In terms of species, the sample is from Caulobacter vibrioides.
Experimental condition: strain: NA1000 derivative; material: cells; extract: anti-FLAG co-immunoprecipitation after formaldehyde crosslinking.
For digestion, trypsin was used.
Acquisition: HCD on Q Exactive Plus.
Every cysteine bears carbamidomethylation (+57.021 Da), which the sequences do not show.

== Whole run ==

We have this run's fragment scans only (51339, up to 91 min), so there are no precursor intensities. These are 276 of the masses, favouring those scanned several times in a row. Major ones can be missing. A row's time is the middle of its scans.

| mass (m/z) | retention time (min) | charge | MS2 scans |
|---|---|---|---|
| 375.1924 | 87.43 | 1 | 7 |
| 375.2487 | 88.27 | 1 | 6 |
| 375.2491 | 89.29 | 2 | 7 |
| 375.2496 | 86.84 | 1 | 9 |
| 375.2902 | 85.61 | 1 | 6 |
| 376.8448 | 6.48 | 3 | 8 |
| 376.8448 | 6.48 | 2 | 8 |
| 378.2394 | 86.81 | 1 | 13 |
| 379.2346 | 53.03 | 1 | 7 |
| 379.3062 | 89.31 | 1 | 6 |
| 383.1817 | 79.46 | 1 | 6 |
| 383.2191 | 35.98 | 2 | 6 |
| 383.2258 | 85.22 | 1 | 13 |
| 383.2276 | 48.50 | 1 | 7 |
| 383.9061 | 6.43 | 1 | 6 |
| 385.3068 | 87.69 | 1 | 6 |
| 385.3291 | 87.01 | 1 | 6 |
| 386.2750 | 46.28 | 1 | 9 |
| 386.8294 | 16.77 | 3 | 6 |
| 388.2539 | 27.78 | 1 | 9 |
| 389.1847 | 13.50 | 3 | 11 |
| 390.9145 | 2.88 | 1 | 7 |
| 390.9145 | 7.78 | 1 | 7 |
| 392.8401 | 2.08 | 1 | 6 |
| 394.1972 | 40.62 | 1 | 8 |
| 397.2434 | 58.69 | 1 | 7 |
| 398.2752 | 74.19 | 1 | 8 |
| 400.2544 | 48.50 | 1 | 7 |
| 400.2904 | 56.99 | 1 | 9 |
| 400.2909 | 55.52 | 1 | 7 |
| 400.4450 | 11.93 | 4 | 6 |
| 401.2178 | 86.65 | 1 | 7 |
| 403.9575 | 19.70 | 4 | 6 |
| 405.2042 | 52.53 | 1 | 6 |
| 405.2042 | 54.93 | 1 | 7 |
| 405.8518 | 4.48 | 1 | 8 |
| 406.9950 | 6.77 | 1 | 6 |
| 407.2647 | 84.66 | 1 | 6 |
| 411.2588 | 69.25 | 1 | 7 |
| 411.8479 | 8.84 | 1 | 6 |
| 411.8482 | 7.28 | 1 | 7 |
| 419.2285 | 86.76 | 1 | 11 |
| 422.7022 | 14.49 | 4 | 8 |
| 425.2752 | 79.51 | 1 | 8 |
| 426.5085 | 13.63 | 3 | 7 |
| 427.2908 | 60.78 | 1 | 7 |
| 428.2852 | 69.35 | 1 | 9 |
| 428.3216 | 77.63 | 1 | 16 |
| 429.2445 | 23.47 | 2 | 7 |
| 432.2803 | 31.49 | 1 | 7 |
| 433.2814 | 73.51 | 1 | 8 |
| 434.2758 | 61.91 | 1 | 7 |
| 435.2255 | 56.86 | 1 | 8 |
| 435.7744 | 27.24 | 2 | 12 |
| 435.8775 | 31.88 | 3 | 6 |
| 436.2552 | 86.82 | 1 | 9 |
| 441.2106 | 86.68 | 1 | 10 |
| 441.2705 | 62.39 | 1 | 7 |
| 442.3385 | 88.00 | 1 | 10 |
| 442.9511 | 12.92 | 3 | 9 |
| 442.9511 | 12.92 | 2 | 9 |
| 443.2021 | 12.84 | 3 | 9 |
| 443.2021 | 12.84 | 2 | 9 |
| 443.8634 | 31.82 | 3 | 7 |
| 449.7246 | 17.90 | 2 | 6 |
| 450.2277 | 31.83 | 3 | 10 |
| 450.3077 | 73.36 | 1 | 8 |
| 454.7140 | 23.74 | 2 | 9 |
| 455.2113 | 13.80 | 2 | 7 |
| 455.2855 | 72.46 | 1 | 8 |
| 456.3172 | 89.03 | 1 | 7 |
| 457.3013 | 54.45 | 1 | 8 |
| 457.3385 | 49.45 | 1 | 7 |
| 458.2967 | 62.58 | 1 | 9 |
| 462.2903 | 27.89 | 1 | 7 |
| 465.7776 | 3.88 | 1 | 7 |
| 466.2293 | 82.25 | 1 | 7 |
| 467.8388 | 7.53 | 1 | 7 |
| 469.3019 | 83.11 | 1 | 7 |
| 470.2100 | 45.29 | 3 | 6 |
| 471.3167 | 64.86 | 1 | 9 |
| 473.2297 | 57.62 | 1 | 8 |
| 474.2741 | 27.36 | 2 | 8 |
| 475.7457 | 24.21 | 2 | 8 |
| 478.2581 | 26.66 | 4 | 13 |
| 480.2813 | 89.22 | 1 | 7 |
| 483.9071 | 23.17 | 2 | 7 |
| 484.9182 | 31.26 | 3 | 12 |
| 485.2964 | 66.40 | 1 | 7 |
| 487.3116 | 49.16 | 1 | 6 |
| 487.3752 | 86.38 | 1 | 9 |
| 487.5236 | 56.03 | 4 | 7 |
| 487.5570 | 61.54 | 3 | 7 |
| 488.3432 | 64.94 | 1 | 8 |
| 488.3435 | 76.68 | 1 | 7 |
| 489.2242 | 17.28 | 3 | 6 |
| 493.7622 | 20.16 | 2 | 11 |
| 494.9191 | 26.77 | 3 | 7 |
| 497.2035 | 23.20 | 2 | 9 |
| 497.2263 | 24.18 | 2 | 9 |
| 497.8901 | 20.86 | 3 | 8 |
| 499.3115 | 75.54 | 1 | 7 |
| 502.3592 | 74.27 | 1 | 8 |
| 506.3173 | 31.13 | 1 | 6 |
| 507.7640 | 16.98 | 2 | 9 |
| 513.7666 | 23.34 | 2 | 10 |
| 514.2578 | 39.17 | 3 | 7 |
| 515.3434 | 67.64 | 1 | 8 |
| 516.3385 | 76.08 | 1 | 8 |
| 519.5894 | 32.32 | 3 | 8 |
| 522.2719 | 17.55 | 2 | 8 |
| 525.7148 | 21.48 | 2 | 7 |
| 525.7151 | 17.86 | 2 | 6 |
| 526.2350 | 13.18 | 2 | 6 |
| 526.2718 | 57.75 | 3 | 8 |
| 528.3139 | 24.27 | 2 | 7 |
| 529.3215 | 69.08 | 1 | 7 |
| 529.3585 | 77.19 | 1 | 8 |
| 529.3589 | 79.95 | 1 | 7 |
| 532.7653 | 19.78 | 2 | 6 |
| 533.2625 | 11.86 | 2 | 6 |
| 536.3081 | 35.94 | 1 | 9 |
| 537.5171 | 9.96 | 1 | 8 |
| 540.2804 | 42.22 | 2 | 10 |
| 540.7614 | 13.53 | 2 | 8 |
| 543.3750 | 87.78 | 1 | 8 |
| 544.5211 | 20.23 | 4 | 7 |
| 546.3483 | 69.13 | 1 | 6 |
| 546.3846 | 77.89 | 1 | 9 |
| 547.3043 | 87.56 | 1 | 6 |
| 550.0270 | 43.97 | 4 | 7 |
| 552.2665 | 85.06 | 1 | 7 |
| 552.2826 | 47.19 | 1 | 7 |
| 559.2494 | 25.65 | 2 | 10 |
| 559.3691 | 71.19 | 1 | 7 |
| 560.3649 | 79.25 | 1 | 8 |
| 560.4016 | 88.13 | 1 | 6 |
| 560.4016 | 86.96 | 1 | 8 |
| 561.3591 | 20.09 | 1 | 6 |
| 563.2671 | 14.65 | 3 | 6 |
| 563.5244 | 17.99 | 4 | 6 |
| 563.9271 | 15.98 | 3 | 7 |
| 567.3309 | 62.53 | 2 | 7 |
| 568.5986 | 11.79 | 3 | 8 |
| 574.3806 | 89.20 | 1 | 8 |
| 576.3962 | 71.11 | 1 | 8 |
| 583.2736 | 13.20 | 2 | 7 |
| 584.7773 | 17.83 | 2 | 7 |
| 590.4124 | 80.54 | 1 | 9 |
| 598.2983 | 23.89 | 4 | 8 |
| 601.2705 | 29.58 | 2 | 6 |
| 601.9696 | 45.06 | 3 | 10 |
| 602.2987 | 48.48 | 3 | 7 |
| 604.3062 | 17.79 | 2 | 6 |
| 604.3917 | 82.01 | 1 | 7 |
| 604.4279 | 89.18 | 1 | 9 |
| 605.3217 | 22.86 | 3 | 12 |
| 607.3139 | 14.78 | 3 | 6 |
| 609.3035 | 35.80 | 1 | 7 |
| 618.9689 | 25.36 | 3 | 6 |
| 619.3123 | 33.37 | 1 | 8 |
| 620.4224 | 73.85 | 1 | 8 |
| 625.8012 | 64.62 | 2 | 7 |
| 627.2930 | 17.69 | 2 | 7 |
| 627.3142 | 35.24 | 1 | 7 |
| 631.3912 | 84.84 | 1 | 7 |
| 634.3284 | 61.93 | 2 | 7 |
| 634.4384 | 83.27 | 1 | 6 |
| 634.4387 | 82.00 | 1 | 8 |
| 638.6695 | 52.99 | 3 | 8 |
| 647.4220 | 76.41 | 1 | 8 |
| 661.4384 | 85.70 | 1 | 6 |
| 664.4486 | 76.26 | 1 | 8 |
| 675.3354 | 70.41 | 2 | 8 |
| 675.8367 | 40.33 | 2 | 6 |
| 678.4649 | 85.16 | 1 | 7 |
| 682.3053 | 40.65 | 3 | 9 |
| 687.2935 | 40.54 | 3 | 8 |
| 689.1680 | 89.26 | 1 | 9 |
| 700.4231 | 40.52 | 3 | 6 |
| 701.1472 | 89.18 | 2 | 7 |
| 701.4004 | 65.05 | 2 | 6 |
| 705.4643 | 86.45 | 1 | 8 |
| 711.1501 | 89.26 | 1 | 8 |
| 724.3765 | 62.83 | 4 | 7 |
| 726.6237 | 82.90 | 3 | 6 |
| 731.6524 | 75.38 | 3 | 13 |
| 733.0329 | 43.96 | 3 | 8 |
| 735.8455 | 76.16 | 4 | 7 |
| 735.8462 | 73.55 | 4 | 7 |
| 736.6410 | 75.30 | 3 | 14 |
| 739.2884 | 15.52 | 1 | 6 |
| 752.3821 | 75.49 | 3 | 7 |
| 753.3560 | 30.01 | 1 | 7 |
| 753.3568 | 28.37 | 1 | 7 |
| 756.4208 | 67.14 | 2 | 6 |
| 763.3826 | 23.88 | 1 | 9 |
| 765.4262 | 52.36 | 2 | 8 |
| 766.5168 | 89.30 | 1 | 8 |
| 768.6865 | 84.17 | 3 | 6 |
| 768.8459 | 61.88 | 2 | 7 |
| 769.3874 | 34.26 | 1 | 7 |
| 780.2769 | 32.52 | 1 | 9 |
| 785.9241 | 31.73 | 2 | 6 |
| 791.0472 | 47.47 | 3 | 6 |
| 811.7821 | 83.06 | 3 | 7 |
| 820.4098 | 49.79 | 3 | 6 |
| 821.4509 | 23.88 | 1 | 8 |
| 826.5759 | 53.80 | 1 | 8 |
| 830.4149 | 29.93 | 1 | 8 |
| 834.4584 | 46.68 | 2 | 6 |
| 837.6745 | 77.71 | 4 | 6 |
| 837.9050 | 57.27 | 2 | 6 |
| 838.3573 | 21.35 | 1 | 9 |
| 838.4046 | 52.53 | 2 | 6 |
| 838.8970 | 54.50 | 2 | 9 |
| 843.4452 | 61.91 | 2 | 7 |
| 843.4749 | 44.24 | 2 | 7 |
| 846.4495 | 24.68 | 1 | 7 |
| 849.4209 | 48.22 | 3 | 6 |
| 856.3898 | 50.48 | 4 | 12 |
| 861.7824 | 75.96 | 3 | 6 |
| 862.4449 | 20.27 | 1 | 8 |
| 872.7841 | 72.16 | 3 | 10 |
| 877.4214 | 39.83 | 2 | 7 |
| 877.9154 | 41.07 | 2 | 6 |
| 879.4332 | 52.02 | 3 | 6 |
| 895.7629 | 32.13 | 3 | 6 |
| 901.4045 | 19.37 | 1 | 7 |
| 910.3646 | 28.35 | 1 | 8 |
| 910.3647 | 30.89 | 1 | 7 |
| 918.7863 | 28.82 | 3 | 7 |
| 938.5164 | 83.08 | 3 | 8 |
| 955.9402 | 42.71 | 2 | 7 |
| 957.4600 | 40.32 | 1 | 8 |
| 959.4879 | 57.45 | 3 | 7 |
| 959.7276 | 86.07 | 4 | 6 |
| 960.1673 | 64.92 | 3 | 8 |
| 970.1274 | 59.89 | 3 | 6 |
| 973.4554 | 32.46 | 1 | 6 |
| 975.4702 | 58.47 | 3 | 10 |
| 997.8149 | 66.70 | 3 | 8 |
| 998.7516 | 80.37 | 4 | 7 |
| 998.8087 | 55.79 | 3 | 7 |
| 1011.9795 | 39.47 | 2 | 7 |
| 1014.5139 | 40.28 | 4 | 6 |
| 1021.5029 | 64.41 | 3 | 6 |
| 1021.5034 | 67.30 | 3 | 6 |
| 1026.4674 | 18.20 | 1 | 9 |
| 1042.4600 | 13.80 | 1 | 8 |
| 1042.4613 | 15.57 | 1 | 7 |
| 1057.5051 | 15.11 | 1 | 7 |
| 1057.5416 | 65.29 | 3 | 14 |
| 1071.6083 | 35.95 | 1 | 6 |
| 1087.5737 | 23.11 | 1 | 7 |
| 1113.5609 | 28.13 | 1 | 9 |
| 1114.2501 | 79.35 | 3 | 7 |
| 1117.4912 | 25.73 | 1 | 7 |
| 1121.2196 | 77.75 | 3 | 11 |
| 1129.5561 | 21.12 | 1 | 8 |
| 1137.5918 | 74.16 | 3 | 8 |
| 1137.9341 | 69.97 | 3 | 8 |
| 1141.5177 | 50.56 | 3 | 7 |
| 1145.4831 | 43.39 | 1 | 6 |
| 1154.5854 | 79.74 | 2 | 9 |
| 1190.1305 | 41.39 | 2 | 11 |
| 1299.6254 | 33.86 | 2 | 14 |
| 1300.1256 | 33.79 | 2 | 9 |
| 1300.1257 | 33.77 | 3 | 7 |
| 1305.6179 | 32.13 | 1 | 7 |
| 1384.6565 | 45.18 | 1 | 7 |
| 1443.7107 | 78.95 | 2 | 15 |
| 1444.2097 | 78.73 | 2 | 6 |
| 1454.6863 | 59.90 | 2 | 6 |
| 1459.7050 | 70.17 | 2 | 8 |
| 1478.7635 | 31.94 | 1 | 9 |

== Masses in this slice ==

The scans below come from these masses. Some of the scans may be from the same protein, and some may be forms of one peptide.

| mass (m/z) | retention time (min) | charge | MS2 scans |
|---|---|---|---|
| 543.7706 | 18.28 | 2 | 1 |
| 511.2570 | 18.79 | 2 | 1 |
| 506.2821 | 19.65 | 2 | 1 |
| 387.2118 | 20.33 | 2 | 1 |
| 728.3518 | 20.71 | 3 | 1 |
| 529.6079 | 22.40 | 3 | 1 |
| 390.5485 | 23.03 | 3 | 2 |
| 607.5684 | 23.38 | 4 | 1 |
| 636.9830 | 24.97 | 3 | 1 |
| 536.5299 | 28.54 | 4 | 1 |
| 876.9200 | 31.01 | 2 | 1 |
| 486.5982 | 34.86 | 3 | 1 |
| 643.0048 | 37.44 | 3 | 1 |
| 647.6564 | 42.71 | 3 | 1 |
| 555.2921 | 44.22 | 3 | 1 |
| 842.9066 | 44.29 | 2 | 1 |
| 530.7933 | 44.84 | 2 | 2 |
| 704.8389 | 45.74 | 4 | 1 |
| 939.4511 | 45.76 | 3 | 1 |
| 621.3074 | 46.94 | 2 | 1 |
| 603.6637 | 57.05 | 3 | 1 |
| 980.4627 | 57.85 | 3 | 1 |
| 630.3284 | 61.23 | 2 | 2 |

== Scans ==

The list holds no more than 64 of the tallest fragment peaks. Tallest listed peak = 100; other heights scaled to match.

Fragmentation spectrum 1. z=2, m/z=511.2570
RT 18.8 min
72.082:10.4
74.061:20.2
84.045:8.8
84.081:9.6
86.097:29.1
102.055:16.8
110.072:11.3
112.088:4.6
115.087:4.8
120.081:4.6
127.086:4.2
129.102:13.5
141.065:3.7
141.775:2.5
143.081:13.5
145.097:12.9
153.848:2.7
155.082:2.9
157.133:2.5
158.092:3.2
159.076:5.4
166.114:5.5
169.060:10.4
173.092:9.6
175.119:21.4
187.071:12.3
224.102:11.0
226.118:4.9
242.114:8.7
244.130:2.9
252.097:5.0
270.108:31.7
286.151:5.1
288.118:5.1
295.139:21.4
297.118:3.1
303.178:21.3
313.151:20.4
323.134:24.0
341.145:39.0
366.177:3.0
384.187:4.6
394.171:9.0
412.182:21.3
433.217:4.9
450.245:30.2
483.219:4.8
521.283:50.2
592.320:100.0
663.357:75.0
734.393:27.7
Assigned peaks: nothing assigned
Top candidate: none found

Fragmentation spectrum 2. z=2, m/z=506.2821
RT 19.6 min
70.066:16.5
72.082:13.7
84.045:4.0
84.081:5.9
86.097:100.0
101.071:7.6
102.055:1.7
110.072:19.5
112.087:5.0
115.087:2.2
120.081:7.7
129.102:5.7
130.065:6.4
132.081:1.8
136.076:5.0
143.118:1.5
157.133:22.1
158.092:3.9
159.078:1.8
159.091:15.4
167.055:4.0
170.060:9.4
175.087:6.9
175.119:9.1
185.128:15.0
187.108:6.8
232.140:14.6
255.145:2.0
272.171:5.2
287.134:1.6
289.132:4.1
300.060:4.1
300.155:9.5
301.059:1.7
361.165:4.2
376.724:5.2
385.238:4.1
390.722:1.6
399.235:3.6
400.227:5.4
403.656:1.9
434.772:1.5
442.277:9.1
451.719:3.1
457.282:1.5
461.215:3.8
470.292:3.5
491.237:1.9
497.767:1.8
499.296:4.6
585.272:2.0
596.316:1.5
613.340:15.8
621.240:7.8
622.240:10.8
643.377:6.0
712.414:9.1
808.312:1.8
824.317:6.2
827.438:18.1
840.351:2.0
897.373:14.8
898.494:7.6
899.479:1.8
Assigned peaks: y1 175.119, y2 272.171, y3 400.227, y4 499.296, y5 613.340, y6 712.414, y7 827.438, b2 185.128, b3 300.155, y1-NH3 158.092, y2-NH3 255.145, y5-NH3 596.316, a2 157.133, p-NH3²⁺ 497.767, immonium P 70.066, immonium V 72.082, immonium Q-NH3 84.045, immonium L/I 86.097, immonium Q 101.071, immonium R-NH3 112.087
Top candidate: LADVNVQPR
Match probability: 99%
Other contenders: none close

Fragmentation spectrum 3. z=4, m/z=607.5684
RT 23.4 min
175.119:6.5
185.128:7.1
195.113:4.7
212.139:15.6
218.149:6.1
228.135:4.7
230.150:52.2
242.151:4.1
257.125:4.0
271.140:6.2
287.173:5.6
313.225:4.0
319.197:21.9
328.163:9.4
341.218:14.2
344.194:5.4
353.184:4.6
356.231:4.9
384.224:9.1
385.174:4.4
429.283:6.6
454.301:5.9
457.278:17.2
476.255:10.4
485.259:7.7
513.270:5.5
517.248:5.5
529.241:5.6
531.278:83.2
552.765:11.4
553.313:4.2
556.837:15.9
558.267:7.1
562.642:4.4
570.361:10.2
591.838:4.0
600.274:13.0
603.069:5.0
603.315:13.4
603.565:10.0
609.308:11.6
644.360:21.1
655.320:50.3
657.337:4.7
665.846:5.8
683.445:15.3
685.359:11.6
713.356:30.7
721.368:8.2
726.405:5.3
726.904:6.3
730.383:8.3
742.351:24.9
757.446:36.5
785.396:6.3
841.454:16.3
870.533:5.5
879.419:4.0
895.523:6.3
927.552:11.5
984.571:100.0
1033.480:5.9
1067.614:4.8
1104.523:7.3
Assigned peaks: y1 175.119, y4 558.267, y5 655.320, y5²⁺ 328.163, y6 742.351, y7 879.419, y9 1033.480, y9²⁺ 517.248, y10 1104.523, y10²⁺ 552.765, y11²⁺ 609.308, y12²⁺ 665.846, b4 529.241, b5 600.274, b6 713.356, b7 841.454, b8²⁺ 485.259, b13²⁺ 726.405, b15³⁺ 562.642, y12-NH3²⁺ 657.337, y13-NH3²⁺ 721.368, y14-NH3²⁺ 785.396, b8-H2O²⁺ 476.255, a6 685.359, p-H2O⁴⁺ 603.069, p-NH3⁴⁺ 603.315, internal IAG 242.151, internal ALK 313.225, p-NH3⁴⁺ isotope 603.565, b13²⁺ isotope 726.904
Top candidate: QRDEALKQQIIAGPHSPGYYR
Match probability: 99%
Other contenders: none close
Probable co-eluting peptide: TKGGIIIPDTAK [z=2] - y2 218.149, b2 230.150, b3 287.173, y3 319.197, b4 344.194, b5 457.278, y5 531.278, b6 570.361, y6 644.360, b7 683.445, y7 757.446, y8 870.533, b9 895.523, y9 927.552, y10 984.571, b11 1067.614

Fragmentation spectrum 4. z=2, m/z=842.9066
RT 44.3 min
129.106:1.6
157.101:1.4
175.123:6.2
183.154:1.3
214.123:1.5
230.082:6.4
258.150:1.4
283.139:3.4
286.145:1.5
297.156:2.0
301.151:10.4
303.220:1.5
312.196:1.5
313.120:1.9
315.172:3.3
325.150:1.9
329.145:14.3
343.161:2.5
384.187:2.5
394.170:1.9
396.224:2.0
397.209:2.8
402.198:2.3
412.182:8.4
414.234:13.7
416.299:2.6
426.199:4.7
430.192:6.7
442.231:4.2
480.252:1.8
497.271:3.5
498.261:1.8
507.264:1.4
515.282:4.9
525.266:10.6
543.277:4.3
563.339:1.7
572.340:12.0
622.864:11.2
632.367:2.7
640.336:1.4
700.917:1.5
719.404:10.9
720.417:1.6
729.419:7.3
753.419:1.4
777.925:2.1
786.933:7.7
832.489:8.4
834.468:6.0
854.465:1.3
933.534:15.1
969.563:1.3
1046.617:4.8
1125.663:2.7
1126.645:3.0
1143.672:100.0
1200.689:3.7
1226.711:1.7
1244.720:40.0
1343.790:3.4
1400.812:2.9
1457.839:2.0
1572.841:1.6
Assigned peaks: b4 329.145, a4 301.151
Top candidate: VGGDKMDEAIISYMR
Match probability: 60%
Other contenders: none of these - 40%

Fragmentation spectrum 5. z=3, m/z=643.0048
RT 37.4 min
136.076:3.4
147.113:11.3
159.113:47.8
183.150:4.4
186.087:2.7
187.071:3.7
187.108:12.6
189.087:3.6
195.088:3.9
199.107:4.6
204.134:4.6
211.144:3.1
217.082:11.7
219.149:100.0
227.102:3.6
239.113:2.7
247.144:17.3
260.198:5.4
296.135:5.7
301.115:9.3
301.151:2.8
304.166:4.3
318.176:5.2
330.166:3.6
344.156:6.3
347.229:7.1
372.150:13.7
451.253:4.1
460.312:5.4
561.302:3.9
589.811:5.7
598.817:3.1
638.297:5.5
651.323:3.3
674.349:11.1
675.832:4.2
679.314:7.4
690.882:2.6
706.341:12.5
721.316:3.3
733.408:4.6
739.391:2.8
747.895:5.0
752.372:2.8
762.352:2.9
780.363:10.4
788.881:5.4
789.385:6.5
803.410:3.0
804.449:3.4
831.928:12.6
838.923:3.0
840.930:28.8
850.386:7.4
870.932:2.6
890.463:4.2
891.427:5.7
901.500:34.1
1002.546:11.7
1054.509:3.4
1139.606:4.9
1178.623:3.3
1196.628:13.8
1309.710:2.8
Assigned peaks: y1 147.113, y2 260.198, y3 347.229, y4 460.312, y7 733.408, y8 804.449, y9 901.500, y9²⁺ 451.253, y10 1002.546, y11 1139.606, y12 1196.628, y12²⁺ 598.817, y13 1309.710, y14²⁺ 690.882, y15²⁺ 747.895, y17²⁺ 840.930, y18²⁺ 890.463, b2 247.144, b3 304.166, y11-H2O²⁺ 561.302, y12-H2O 1178.623, y12-H2O²⁺ 589.811, y15-NH3²⁺ 739.391, y16-H2O²⁺ 803.410, y17-H2O²⁺ 831.928, a2 219.149, internal NA 186.087, internal GE 187.071, internal SE-CO 189.087, internal GH 195.088, internal TP 199.107, internal SE 217.082, internal HT 239.113, internal GHT 296.135, internal GEN 301.115, internal SEL 330.166, internal GENA 372.150
Top candidate: FVGENAIGHTPAGSELSIK
Match probability: 99%
Other contenders: none close

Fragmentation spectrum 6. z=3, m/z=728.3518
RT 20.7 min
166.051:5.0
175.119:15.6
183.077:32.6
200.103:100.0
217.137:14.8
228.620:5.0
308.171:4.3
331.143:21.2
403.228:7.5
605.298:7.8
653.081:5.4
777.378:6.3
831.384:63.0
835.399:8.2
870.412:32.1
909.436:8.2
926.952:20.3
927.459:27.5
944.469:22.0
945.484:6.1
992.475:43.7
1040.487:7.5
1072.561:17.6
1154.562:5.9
Assigned peaks: y1 175.119, y3 403.228, y7 831.384, y8 944.469, y9 1072.561, y13²⁺ 777.378, y15²⁺ 870.412, y16²⁺ 926.952, y17²⁺ 992.475, b2 200.103, b3 331.143, b2-NH3 183.077, y16²⁺ isotope 927.459
Top candidate: AQMIADDQTHKLPESDVER
Match probability: 99%
Other contenders: none close

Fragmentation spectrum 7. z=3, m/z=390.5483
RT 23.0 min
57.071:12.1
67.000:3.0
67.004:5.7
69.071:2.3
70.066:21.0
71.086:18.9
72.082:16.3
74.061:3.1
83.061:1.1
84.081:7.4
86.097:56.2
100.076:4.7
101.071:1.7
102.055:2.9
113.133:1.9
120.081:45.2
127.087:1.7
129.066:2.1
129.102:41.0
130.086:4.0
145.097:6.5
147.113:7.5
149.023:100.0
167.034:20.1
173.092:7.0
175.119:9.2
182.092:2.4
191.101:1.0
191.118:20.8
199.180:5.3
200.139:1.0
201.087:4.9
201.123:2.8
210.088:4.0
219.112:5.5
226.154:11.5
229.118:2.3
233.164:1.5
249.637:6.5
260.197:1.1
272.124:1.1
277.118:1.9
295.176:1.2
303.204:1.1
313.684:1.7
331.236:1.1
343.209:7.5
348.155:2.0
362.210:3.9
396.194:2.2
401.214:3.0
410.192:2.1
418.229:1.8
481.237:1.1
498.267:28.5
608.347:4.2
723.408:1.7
Assigned peaks: y1 175.119, y3 401.214, y4 498.267, y4²⁺ 249.637, y5²⁺ 313.684, y6 723.408, y6²⁺ 362.210, b2 219.112, y4-NH3 481.237, y5-H2O 608.347, a2 191.118, immonium P 70.066, immonium K-NH3 84.081, immonium L/I 86.097, immonium E 102.055, immonium F 120.081
Top candidate: AFLDPKPPER
Match probability: 99%
Other contenders: none close

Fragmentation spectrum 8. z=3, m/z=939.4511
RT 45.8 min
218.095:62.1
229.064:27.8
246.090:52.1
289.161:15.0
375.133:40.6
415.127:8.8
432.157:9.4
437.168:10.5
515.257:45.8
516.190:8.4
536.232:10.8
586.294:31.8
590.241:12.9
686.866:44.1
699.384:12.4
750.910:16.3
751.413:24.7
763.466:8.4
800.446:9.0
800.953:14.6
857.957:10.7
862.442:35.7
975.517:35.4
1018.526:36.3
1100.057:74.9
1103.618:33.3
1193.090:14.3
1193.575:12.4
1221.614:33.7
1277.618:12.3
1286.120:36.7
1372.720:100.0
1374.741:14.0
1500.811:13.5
Assigned peaks: y2 289.161, y4 515.257, y5 586.294, y6 699.384, y7 862.442, y8 975.517, y9 1103.618, y12 1372.720, y12²⁺ 686.866, y13 1500.811, y13²⁺ 750.910, y14²⁺ 800.446, y15²⁺ 857.957, y18²⁺ 1018.526, y19²⁺ 1100.057, y20²⁺ 1193.090, y21²⁺ 1221.614, y22²⁺ 1286.120, b2 246.090, b3 375.133, b4 432.157, y22-NH3²⁺ 1277.618, b2-NH3 229.064, b4-NH3 415.127, a2 218.095, internal SAYD 437.168, y13²⁺ isotope 751.413, y14²⁺ isotope 800.953
Top candidate: NMEGWYSAYDVKPGDKLYIAPENR
Match probability: 99%
Other contenders: none close

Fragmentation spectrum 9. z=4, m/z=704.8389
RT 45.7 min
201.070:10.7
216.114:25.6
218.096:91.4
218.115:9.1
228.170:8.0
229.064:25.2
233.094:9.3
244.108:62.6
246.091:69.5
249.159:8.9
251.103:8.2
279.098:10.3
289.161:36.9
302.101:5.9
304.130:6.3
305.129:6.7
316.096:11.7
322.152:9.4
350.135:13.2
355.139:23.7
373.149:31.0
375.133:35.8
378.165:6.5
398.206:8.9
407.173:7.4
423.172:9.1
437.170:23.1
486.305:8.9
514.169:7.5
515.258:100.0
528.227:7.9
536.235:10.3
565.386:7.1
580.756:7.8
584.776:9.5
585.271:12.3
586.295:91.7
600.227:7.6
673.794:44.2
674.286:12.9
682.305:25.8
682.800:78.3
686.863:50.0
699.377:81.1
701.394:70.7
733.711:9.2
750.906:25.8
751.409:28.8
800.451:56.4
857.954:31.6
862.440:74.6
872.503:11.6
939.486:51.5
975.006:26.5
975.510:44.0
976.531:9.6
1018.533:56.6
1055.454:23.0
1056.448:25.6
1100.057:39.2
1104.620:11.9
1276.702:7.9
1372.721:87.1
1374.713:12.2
Same neutral mass as scan 8, at another charge and at about the same time. Recurring here: scan 8's y8, y12, y12²⁺, y13²⁺, y14²⁺, y15²⁺, y18²⁺ and y19²⁺.
Assigned peaks: y2 289.161, y4 515.258, y5 586.295, y6 699.377, y7 862.440, y8 975.510, y12 1372.721, y12²⁺ 686.863, y13²⁺ 750.906, y14²⁺ 800.451, y15²⁺ 857.954, y16²⁺ 939.486, y17²⁺ 975.006, y18²⁺ 1018.533, y19²⁺ 1100.057, y19³⁺ 733.711, b2 246.091, b3 375.133, b2-NH3 229.064, b5-H2O 600.227, a2 218.096, internal GW-CO 216.114, internal VK 228.170, internal YS-H2O 233.094, internal GW 244.108, internal YS 251.103, internal YD 279.098, internal AYD 350.135, internal EGW-H2O 355.139, internal EGW 373.149, internal YDV 378.165, internal KPGD 398.206, internal GWY 407.173, internal SAYD 437.170, y13²⁺ isotope 751.409
Top candidate: NMEGWYSAYDVKPGDKLYIAPENR
Match probability: 99%
Other contenders: none close

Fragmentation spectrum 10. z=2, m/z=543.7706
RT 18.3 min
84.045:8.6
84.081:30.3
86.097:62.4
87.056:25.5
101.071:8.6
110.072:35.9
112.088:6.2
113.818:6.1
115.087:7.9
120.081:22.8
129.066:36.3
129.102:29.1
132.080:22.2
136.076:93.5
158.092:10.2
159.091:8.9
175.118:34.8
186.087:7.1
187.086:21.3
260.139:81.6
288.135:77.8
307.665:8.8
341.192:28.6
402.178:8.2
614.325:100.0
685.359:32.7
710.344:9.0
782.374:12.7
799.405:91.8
Assigned peaks: y1 175.118, y6 614.325, y6²⁺ 307.665, y7 685.359, y8 799.405, b2 288.135, b3 402.178, y1-NH3 158.092, y8-NH3 782.374, a2 260.139, internal NA 186.087, immonium N 87.056, immonium R-NH3 112.088, immonium W 159.091
Top candidate: TWNAPSSPAR
Match probability: 90%
Other contenders: none close

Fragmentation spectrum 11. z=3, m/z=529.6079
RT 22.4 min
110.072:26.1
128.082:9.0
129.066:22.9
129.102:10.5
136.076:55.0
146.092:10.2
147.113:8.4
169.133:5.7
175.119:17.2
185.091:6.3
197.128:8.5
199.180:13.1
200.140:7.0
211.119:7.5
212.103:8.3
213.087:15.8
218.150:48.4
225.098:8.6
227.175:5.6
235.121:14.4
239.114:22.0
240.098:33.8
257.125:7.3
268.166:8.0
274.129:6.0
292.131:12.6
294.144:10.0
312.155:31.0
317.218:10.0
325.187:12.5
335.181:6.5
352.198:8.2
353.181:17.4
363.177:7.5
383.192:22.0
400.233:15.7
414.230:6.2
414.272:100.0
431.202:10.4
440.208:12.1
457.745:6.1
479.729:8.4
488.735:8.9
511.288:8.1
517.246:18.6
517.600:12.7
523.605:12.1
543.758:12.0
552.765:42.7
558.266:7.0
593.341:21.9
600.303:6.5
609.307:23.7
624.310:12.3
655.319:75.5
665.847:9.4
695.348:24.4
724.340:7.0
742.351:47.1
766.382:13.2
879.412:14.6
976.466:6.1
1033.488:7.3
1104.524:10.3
Relative to scan 3, the neutral mass is about 840.44 Da lighter. The peaks in common include that scan's y6, y7, y9, y9²⁺, y10, y10²⁺, y11²⁺ and y12²⁺.
Assigned peaks: y1 175.119, y4 558.266, y5 655.319, y6 742.351, y7 879.412, y7²⁺ 440.208, y8 976.466, y8²⁺ 488.735, y9 1033.488, y9²⁺ 517.246, y10 1104.524, y10²⁺ 552.765, y11²⁺ 609.307, y12²⁺ 665.847, b2 257.125, y6-H2O 724.340, y7-H2O²⁺ 431.202, y8-H2O²⁺ 479.729, y10-H2O²⁺ 543.758, y11-H2O²⁺ 600.303, b2-H2O 239.114, b2-NH3 240.098, b3-H2O 352.198, b3-NH3 353.181, b6-H2O 593.341, b8-H2O²⁺ 414.230, b9-H2O²⁺ 457.745, p-H2O³⁺ 523.605, internal SP 185.091, internal II-CO 199.180, internal HS 225.098, internal II 227.175, internal PH 235.121, internal AGPH 363.177, immonium H 110.072, immonium Y 136.076
Top candidate: QQIIAGPHSPGYYR
Match probability: 99%
Other contenders: none close
Probable co-eluting peptide: GAYAAAYNTR [z=2] - b2 129.066, b3 292.131, y5 624.310, y6 695.348, y7 766.382

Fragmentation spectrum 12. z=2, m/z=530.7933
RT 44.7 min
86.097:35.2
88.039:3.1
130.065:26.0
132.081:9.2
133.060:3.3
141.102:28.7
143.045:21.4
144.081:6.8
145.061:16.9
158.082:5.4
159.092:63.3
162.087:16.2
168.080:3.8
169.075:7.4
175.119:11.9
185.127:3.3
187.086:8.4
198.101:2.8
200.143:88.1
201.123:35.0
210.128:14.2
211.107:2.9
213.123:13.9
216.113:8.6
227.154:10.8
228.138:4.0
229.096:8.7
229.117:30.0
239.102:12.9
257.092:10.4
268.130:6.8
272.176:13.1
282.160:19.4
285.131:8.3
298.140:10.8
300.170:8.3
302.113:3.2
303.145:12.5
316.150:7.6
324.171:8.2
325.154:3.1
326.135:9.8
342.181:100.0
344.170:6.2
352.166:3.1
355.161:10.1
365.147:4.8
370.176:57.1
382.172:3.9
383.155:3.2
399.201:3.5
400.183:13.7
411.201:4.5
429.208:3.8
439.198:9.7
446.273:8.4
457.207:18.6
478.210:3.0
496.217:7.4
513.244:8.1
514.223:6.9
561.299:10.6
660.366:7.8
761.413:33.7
Assigned peaks: y1 175.119, y4 446.273, y5 561.299, y6 660.366, y7 761.413, b2 300.170, b2-H2O 282.160, a2 272.176, internal TVD-H2O 298.140, internal TVD 316.150, immonium L/I 86.097, immonium D 88.039, immonium W 159.092
Top candidate: LWTVDITGR
Match probability: 99%
Other contenders: none close

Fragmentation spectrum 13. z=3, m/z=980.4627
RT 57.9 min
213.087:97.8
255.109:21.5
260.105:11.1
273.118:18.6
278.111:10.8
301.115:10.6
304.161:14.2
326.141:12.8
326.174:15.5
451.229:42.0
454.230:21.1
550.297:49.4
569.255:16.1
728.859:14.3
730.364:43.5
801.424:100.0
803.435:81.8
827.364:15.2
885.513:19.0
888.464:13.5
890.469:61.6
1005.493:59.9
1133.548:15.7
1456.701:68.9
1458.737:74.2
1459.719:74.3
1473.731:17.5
Assigned peaks: nothing assigned
Top candidate: unidentified

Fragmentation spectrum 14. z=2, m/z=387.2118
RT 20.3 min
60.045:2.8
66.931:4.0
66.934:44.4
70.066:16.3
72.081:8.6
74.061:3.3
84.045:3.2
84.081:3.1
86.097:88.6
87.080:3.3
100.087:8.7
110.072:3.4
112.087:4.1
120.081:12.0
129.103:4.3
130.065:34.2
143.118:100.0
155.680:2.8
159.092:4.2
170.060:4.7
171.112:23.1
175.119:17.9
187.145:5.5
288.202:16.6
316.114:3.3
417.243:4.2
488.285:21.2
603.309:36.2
Assigned peaks: y1 175.119, y2 288.202, y3 417.243, y4 488.285, y5 603.309, b2 171.112, a2 143.118, internal DAE 316.114, immonium E-H2O 84.045, immonium L/I 86.097, immonium R-NH3 112.087
Top candidate: GLDAEIR
Match probability: 99%
Other contenders: none close

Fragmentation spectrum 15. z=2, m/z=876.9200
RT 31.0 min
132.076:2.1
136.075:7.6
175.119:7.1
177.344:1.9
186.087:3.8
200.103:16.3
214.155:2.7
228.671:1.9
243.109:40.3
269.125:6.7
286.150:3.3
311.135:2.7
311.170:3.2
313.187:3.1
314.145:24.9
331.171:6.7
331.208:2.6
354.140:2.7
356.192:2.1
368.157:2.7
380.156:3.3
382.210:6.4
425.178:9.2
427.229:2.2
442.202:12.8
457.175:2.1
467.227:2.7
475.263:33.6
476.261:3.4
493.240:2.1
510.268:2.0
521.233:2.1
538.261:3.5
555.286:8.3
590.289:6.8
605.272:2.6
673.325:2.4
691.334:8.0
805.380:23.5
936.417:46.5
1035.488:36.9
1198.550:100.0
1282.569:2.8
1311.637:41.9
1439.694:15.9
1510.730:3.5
Assigned peaks: y1 175.119, y3 331.208, y5 475.263, y6 590.289, y7 691.334, y8 805.380, y9 936.417, y10 1035.488, y11 1198.550, y12 1311.637, y13 1439.694, y14 1510.730, b3 243.109, b4 314.145, b5 442.202, b6 555.286, y7-H2O 673.325, b5-NH3 425.178, b6-NH3 538.261, a4 286.150, internal GQ 186.087, internal QA 200.103, internal AQI 313.187, immonium Y 136.075
Top candidate: GGQAQIYVMNTDGSGVR
Match probability: 99%
Other contenders: none close

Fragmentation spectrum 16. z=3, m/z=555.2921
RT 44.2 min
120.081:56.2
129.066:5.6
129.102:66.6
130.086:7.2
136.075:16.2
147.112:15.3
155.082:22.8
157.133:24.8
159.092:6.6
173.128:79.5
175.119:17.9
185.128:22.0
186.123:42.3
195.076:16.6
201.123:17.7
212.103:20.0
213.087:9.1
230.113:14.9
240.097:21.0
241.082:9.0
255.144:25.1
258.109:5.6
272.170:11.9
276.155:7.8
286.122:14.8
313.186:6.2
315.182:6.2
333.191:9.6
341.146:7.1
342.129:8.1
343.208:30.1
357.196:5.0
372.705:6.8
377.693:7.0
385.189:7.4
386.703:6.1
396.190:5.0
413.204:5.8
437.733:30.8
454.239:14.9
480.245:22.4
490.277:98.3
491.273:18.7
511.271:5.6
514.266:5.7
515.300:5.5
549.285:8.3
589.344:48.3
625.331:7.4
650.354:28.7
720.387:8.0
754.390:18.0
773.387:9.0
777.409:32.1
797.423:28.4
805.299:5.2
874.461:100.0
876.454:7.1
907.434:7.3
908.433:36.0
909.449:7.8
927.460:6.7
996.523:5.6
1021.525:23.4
Assigned peaks: y1 175.119, y2 272.170, y3 343.208, y4 490.277, y5 589.344, y6 720.387, y7 777.409, y8 874.461, y8²⁺ 437.733, y9 1021.525, y9²⁺ 511.271, b2 258.109, y2-NH3 255.144, b2-H2O 240.097, b2-NH3 241.082, b3-H2O 341.146, b3-NH3 342.129, b6-H2O 625.331, b7-NH3 773.387, b7-H2O²⁺ 386.703, b9-NH3 927.460, a2 230.113, p-H2O³⁺ 549.285, internal PG 155.082, internal TV-CO 173.128, internal GK 186.123, internal TV 201.123, internal PGM 286.122, internal GKF 333.191, internal PGMV 385.189, immonium F 120.081
Top candidate: QETVGKFPGMVFAPR
Match probability: 99%
Other contenders: none close

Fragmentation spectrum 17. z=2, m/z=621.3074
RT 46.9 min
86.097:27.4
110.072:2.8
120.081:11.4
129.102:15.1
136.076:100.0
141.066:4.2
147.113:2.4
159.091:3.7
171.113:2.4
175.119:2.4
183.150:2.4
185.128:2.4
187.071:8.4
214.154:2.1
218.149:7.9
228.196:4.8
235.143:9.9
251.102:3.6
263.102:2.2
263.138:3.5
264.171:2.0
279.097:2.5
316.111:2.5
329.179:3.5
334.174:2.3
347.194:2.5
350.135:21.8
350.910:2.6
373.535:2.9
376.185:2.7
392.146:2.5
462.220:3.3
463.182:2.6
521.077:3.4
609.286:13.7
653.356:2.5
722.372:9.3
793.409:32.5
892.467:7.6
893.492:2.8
Assigned peaks: y1 147.113, y2 218.149, y3 347.194, y4 462.220, y5 609.286, y6 722.372, y7 793.409, y8 892.467, b2 187.071, b3 350.135, y1-H2O 129.102, y3-H2O 329.179, internal VA 171.113, internal AL 185.128, internal YV-CO 235.143, internal DY-CO 251.102, internal FD 263.102, internal YV 263.138, internal DY 279.097, internal DEA 316.111, internal YVA 334.174, internal LFD 376.185, internal FDE 392.146, internal FDEA 463.182, immonium L/I 86.097, immonium F 120.081, immonium Y 136.076
Top candidate: ADYVALFDEAK
Match probability: 99%
Other contenders: none close

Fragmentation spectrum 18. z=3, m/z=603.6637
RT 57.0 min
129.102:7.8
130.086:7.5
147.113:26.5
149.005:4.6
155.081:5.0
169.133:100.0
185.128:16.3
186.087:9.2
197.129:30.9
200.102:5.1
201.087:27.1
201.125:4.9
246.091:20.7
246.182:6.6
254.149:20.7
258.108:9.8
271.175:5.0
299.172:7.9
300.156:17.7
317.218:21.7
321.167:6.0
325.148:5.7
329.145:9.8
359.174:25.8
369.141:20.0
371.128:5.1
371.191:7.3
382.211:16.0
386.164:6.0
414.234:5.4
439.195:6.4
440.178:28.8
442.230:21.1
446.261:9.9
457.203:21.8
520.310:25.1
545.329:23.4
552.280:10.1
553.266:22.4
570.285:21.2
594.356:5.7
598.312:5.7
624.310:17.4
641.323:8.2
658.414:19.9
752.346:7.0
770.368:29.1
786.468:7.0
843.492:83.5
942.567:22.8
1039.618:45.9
Assigned peaks: y1 147.113, y2 246.182, y3 317.218, y4 446.261, y5 545.329, y6 658.414, y7 786.468, y8 843.492, y9 942.567, y10 1039.618, y10²⁺ 520.310, b2 200.102, b4 386.164, b5 457.203, b6 570.285, b7 641.323, b8 770.368, y1-H2O 129.102, y1-NH3 130.086, b4-NH3 369.141, b5-H2O 439.195, b5-NH3 440.178, b6-H2O 552.280, b6-NH3 553.266, b8-H2O 752.346, internal PV-CO 169.133, internal AL 185.128, internal GQ 186.087, internal PV 197.129, internal AE 201.087, internal PVG 254.149, internal AAD 258.108, internal GQI 299.172, internal DAL 300.156, internal AADA 329.145, internal ADAL 371.191, internal PVGQ 382.211
Top candidate: QAADALAEPVGQIVEAVK
Match probability: 99%
Other contenders: none close

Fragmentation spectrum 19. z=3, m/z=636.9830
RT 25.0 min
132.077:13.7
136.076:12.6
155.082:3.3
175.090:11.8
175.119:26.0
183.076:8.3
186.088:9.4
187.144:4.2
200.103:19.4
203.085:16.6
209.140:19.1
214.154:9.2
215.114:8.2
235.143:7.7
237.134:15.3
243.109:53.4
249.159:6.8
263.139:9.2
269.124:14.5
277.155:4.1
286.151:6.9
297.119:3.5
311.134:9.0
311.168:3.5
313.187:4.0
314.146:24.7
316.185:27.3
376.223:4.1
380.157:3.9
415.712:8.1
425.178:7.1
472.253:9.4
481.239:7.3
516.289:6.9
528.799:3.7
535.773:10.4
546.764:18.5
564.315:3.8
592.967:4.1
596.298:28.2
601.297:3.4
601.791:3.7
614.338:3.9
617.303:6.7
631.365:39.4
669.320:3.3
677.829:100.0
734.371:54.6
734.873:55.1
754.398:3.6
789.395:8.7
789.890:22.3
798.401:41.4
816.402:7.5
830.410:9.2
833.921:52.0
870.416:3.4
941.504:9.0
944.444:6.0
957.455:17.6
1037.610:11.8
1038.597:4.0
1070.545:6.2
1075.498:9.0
Against scan 15, the neutral mass is about 156.10 Da heavier. Recurring here: scan 15's b3, b4 and y1. Moved by the same mass: scan 15's y5 to 631.365 (y6 here).
Assigned peaks: y1 175.119, y6 631.365, y6²⁺ 316.185, y9²⁺ 481.239, y10²⁺ 546.764, y11²⁺ 596.298, y12²⁺ 677.829, y13²⁺ 734.371, y14²⁺ 798.401, y15²⁺ 833.921, b3 243.109, b4 314.146, y6-NH3 614.338, y8-NH3 830.410, y8-NH3²⁺ 415.712, y10-NH3 1075.498, y12-NH3²⁺ 669.320, y14-H2O²⁺ 789.395, y14-NH3²⁺ 789.890, b4-NH3 297.119, b5-NH3 425.178, a3 215.114, a4 286.151, internal GQ 186.088, internal QA 200.103, internal YV-CO 235.143, internal IY-CO 249.159, internal YV 263.139, internal IY 277.155, internal AQI 313.187, internal IYV 376.223, immonium Y 136.076, y13²⁺ isotope 734.873
Top candidate: GGQAQIYVMNTDGSGVRR
Match probability: 99%
Other contenders: none close

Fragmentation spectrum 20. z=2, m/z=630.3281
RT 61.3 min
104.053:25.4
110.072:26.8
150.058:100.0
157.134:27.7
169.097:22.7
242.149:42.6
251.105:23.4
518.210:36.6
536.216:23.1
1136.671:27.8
Assigned peaks: y1 150.058, y2 251.105, y5 536.216, b3 242.149, y5-H2O 518.210, a2 157.134, immonium M 104.053
Top candidate: LAGLGAQLPMGTM
Match probability: 85%
Other contenders: none of these - 15%

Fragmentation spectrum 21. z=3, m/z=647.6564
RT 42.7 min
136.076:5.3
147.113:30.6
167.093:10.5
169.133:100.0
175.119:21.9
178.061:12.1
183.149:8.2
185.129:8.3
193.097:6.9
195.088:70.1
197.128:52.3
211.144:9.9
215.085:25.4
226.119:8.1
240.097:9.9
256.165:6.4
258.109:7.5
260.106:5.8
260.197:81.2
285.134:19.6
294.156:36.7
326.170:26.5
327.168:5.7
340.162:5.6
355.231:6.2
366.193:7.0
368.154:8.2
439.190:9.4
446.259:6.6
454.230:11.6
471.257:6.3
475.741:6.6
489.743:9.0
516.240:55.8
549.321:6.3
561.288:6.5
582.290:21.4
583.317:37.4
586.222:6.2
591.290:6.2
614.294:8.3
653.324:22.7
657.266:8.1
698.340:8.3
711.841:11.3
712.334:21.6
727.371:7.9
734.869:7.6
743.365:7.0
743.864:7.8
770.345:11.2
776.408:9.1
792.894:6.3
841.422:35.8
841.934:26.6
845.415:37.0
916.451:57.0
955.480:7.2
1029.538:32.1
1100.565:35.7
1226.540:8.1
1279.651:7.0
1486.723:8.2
Assigned peaks: y1 147.113, y2 260.197, y4 446.259, y5 583.317, y6 698.340, y7 845.415, y8 916.451, y9 1029.538, y10 1100.565, y13²⁺ 743.365, y14²⁺ 792.894, y15²⁺ 841.422, y15³⁺ 561.288, b3 260.106, y13-NH3²⁺ 734.869, internal ALA 256.165, internal PVE 326.170, internal PVEQ 454.230, internal PVEQQ 582.290, internal PVEQQA 653.324, y13²⁺ isotope 743.864
Top candidate: GAMPVEQQALAFDHADLK
Match probability: 99%
Other contenders: none close

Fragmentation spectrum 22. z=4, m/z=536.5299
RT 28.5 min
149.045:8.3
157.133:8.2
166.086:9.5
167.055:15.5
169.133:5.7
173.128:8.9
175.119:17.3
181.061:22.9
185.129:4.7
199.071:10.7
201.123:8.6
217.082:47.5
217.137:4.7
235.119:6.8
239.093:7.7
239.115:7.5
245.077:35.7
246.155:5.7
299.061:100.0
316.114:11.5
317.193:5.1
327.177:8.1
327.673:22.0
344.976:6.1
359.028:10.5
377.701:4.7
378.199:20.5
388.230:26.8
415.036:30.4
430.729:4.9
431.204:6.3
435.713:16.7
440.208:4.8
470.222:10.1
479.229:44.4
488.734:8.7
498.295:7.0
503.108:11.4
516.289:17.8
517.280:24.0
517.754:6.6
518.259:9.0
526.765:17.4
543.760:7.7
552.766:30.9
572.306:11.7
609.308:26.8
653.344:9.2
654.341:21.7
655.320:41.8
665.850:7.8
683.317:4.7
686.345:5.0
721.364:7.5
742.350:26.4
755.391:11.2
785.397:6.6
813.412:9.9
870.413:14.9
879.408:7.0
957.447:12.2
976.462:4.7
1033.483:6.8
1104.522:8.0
Against scan 3, the neutral mass is about 284.15 Da lighter. Shared peaks include that scan's y5, y6, y7, y9, y10, y10²⁺, y11²⁺ and y12²⁺. Shifted by that mass: scan 3's b5 to 316.114 (b3 here).
Assigned peaks: y1 175.119, y5 655.320, y6 742.350, y7 879.408, y7²⁺ 440.208, y8 976.462, y8²⁺ 488.734, y9 1033.483, y10 1104.522, y10²⁺ 552.766, y11²⁺ 609.308, y12²⁺ 665.850, y15³⁺ 572.306, b2 245.077, b3 316.114, b7 813.412, y7-H2O²⁺ 431.204, y10-H2O²⁺ 543.760, y13-NH3²⁺ 721.364, y14-NH3²⁺ 785.397, a2 217.082
Top candidate: DEALKQQIIAGPHSPGYYR
Match probability: 99%
Other contenders: none close

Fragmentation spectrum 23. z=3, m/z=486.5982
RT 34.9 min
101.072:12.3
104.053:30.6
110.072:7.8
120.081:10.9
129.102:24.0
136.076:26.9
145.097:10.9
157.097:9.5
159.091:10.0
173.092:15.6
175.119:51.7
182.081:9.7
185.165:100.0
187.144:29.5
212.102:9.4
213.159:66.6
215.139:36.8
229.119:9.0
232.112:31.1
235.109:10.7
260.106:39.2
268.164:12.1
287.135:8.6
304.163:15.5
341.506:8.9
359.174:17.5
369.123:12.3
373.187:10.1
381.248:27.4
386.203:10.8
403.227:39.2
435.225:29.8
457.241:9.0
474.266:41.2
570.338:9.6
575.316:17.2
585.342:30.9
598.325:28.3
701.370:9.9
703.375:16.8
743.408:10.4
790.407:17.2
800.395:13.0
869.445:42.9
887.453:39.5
Assigned peaks: y1 175.119, y2 304.163, y3 403.227, y4 474.266, y5 575.316, y7 703.375, y8 790.407, y9 887.453, b2 213.159, y2-NH3 287.135, y3-NH3 386.203, y4-NH3 457.241, y9-H2O 869.445, y9-H2O²⁺ 435.225, a2 185.165, internal AT-CO 145.097, internal AT 173.092, internal VE 229.119, internal VC-CO 232.112, internal VC 260.106, internal VCV 359.174
Top candidate: VIVCVPSGATAVER
Match probability: 99%
Other contenders: none close

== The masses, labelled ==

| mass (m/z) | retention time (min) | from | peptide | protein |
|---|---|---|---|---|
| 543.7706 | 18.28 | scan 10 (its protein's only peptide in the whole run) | TWNAPSSPAR | TspO protein (A0A0H3CEQ4) (rests on one peptide) |
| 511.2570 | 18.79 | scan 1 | unlabelled | - |
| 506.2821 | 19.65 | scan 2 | LADVNVQPR | tolB |
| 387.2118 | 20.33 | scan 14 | GLDAEIR | mreB |
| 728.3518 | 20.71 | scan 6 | AQMIADDQTHKLPESDVER | glnE |
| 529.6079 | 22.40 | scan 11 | QQIIAGPHSPGYYR | Zinc metalloprotease (A0A0H3CCN8) |
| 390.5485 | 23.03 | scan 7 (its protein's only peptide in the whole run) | AFLDPKPPER | Uncharacterized protein (A0A0H3CFL5) (rests on one peptide) |
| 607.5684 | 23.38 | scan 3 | QRDEALKQQIIAGPHSPGYYR | Zinc metalloprotease (A0A0H3CCN8) |
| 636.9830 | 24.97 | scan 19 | GGQAQIYVMNTDGSGVRR | tolB |
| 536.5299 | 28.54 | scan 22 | DEALKQQIIAGPHSPGYYR | Zinc metalloprotease (A0A0H3CCN8) |
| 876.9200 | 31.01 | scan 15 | GGQAQIYVMNTDGSGVR | tolB |
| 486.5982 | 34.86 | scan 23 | VIVCVPSGATAVER | mreB |
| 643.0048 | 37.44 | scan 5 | FVGENAIGHTPAGSELSIK | DUF4139 domain-containing protein (A0A0H3C8L8) |
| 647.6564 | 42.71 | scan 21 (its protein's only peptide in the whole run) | GAMPVEQQALAFDHADLK | Aminopeptidase N (A0A0H3C9F4) (rests on one peptide) |
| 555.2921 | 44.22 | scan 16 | QETVGKFPGMVFAPR | tolB |
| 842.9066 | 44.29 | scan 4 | VGGDKMDEAIISYMR (uncertain) | mreB, if the peptide is right |
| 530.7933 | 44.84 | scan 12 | LWTVDITGR | tolB |
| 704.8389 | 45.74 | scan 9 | NMEGWYSAYDVKPGDKLYIAPENR | Zinc metalloprotease (A0A0H3CCN8) |
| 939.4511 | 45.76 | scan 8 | NMEGWYSAYDVKPGDKLYIAPENR | Zinc metalloprotease (A0A0H3CCN8) |
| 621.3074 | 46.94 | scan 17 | ADYVALFDEAK | DUF4139 domain-containing protein (A0A0H3C8L8) |
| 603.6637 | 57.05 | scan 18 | QAADALAEPVGQIVEAVK | mreB |
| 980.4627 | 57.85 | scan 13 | unlabelled | - |
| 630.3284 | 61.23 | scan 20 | LAGLGAQLPMGTM | DUF4139 domain-containing protein (A0A0H3C8L8) |

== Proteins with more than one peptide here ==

- Scans 2, 12, 15, 16 and 19: 5 peptides of Tol-Pal system protein TolB (tolB, Q9A3H4). These scans cover residues 81-89, 237-251, 310-327 and 403-411 of its 432 residues.
- Scans 3, 8, 9, 11 and 22: 4 peptides of Zinc metalloprotease (CCNA_03619, A0A0H3CCN8). These scans cover residues 652-672 and 679-702 of its 706 residues.
- Scans 5, 17 and 20: 3 peptides of DUF4139 domain-containing protein (CCNA_01090, A0A0H3C8L8). These scans cover residues 188-198, 321-333 and 346-364 of its 456 residues.
- Scans 14, 18 and 23: 3 peptides of Cell shape-determining protein MreB (mreB, A0A0H3C7V4). These scans cover residues 107-120, 254-271 and 301-307 of its 347 residues. Scan 4 may belong here too.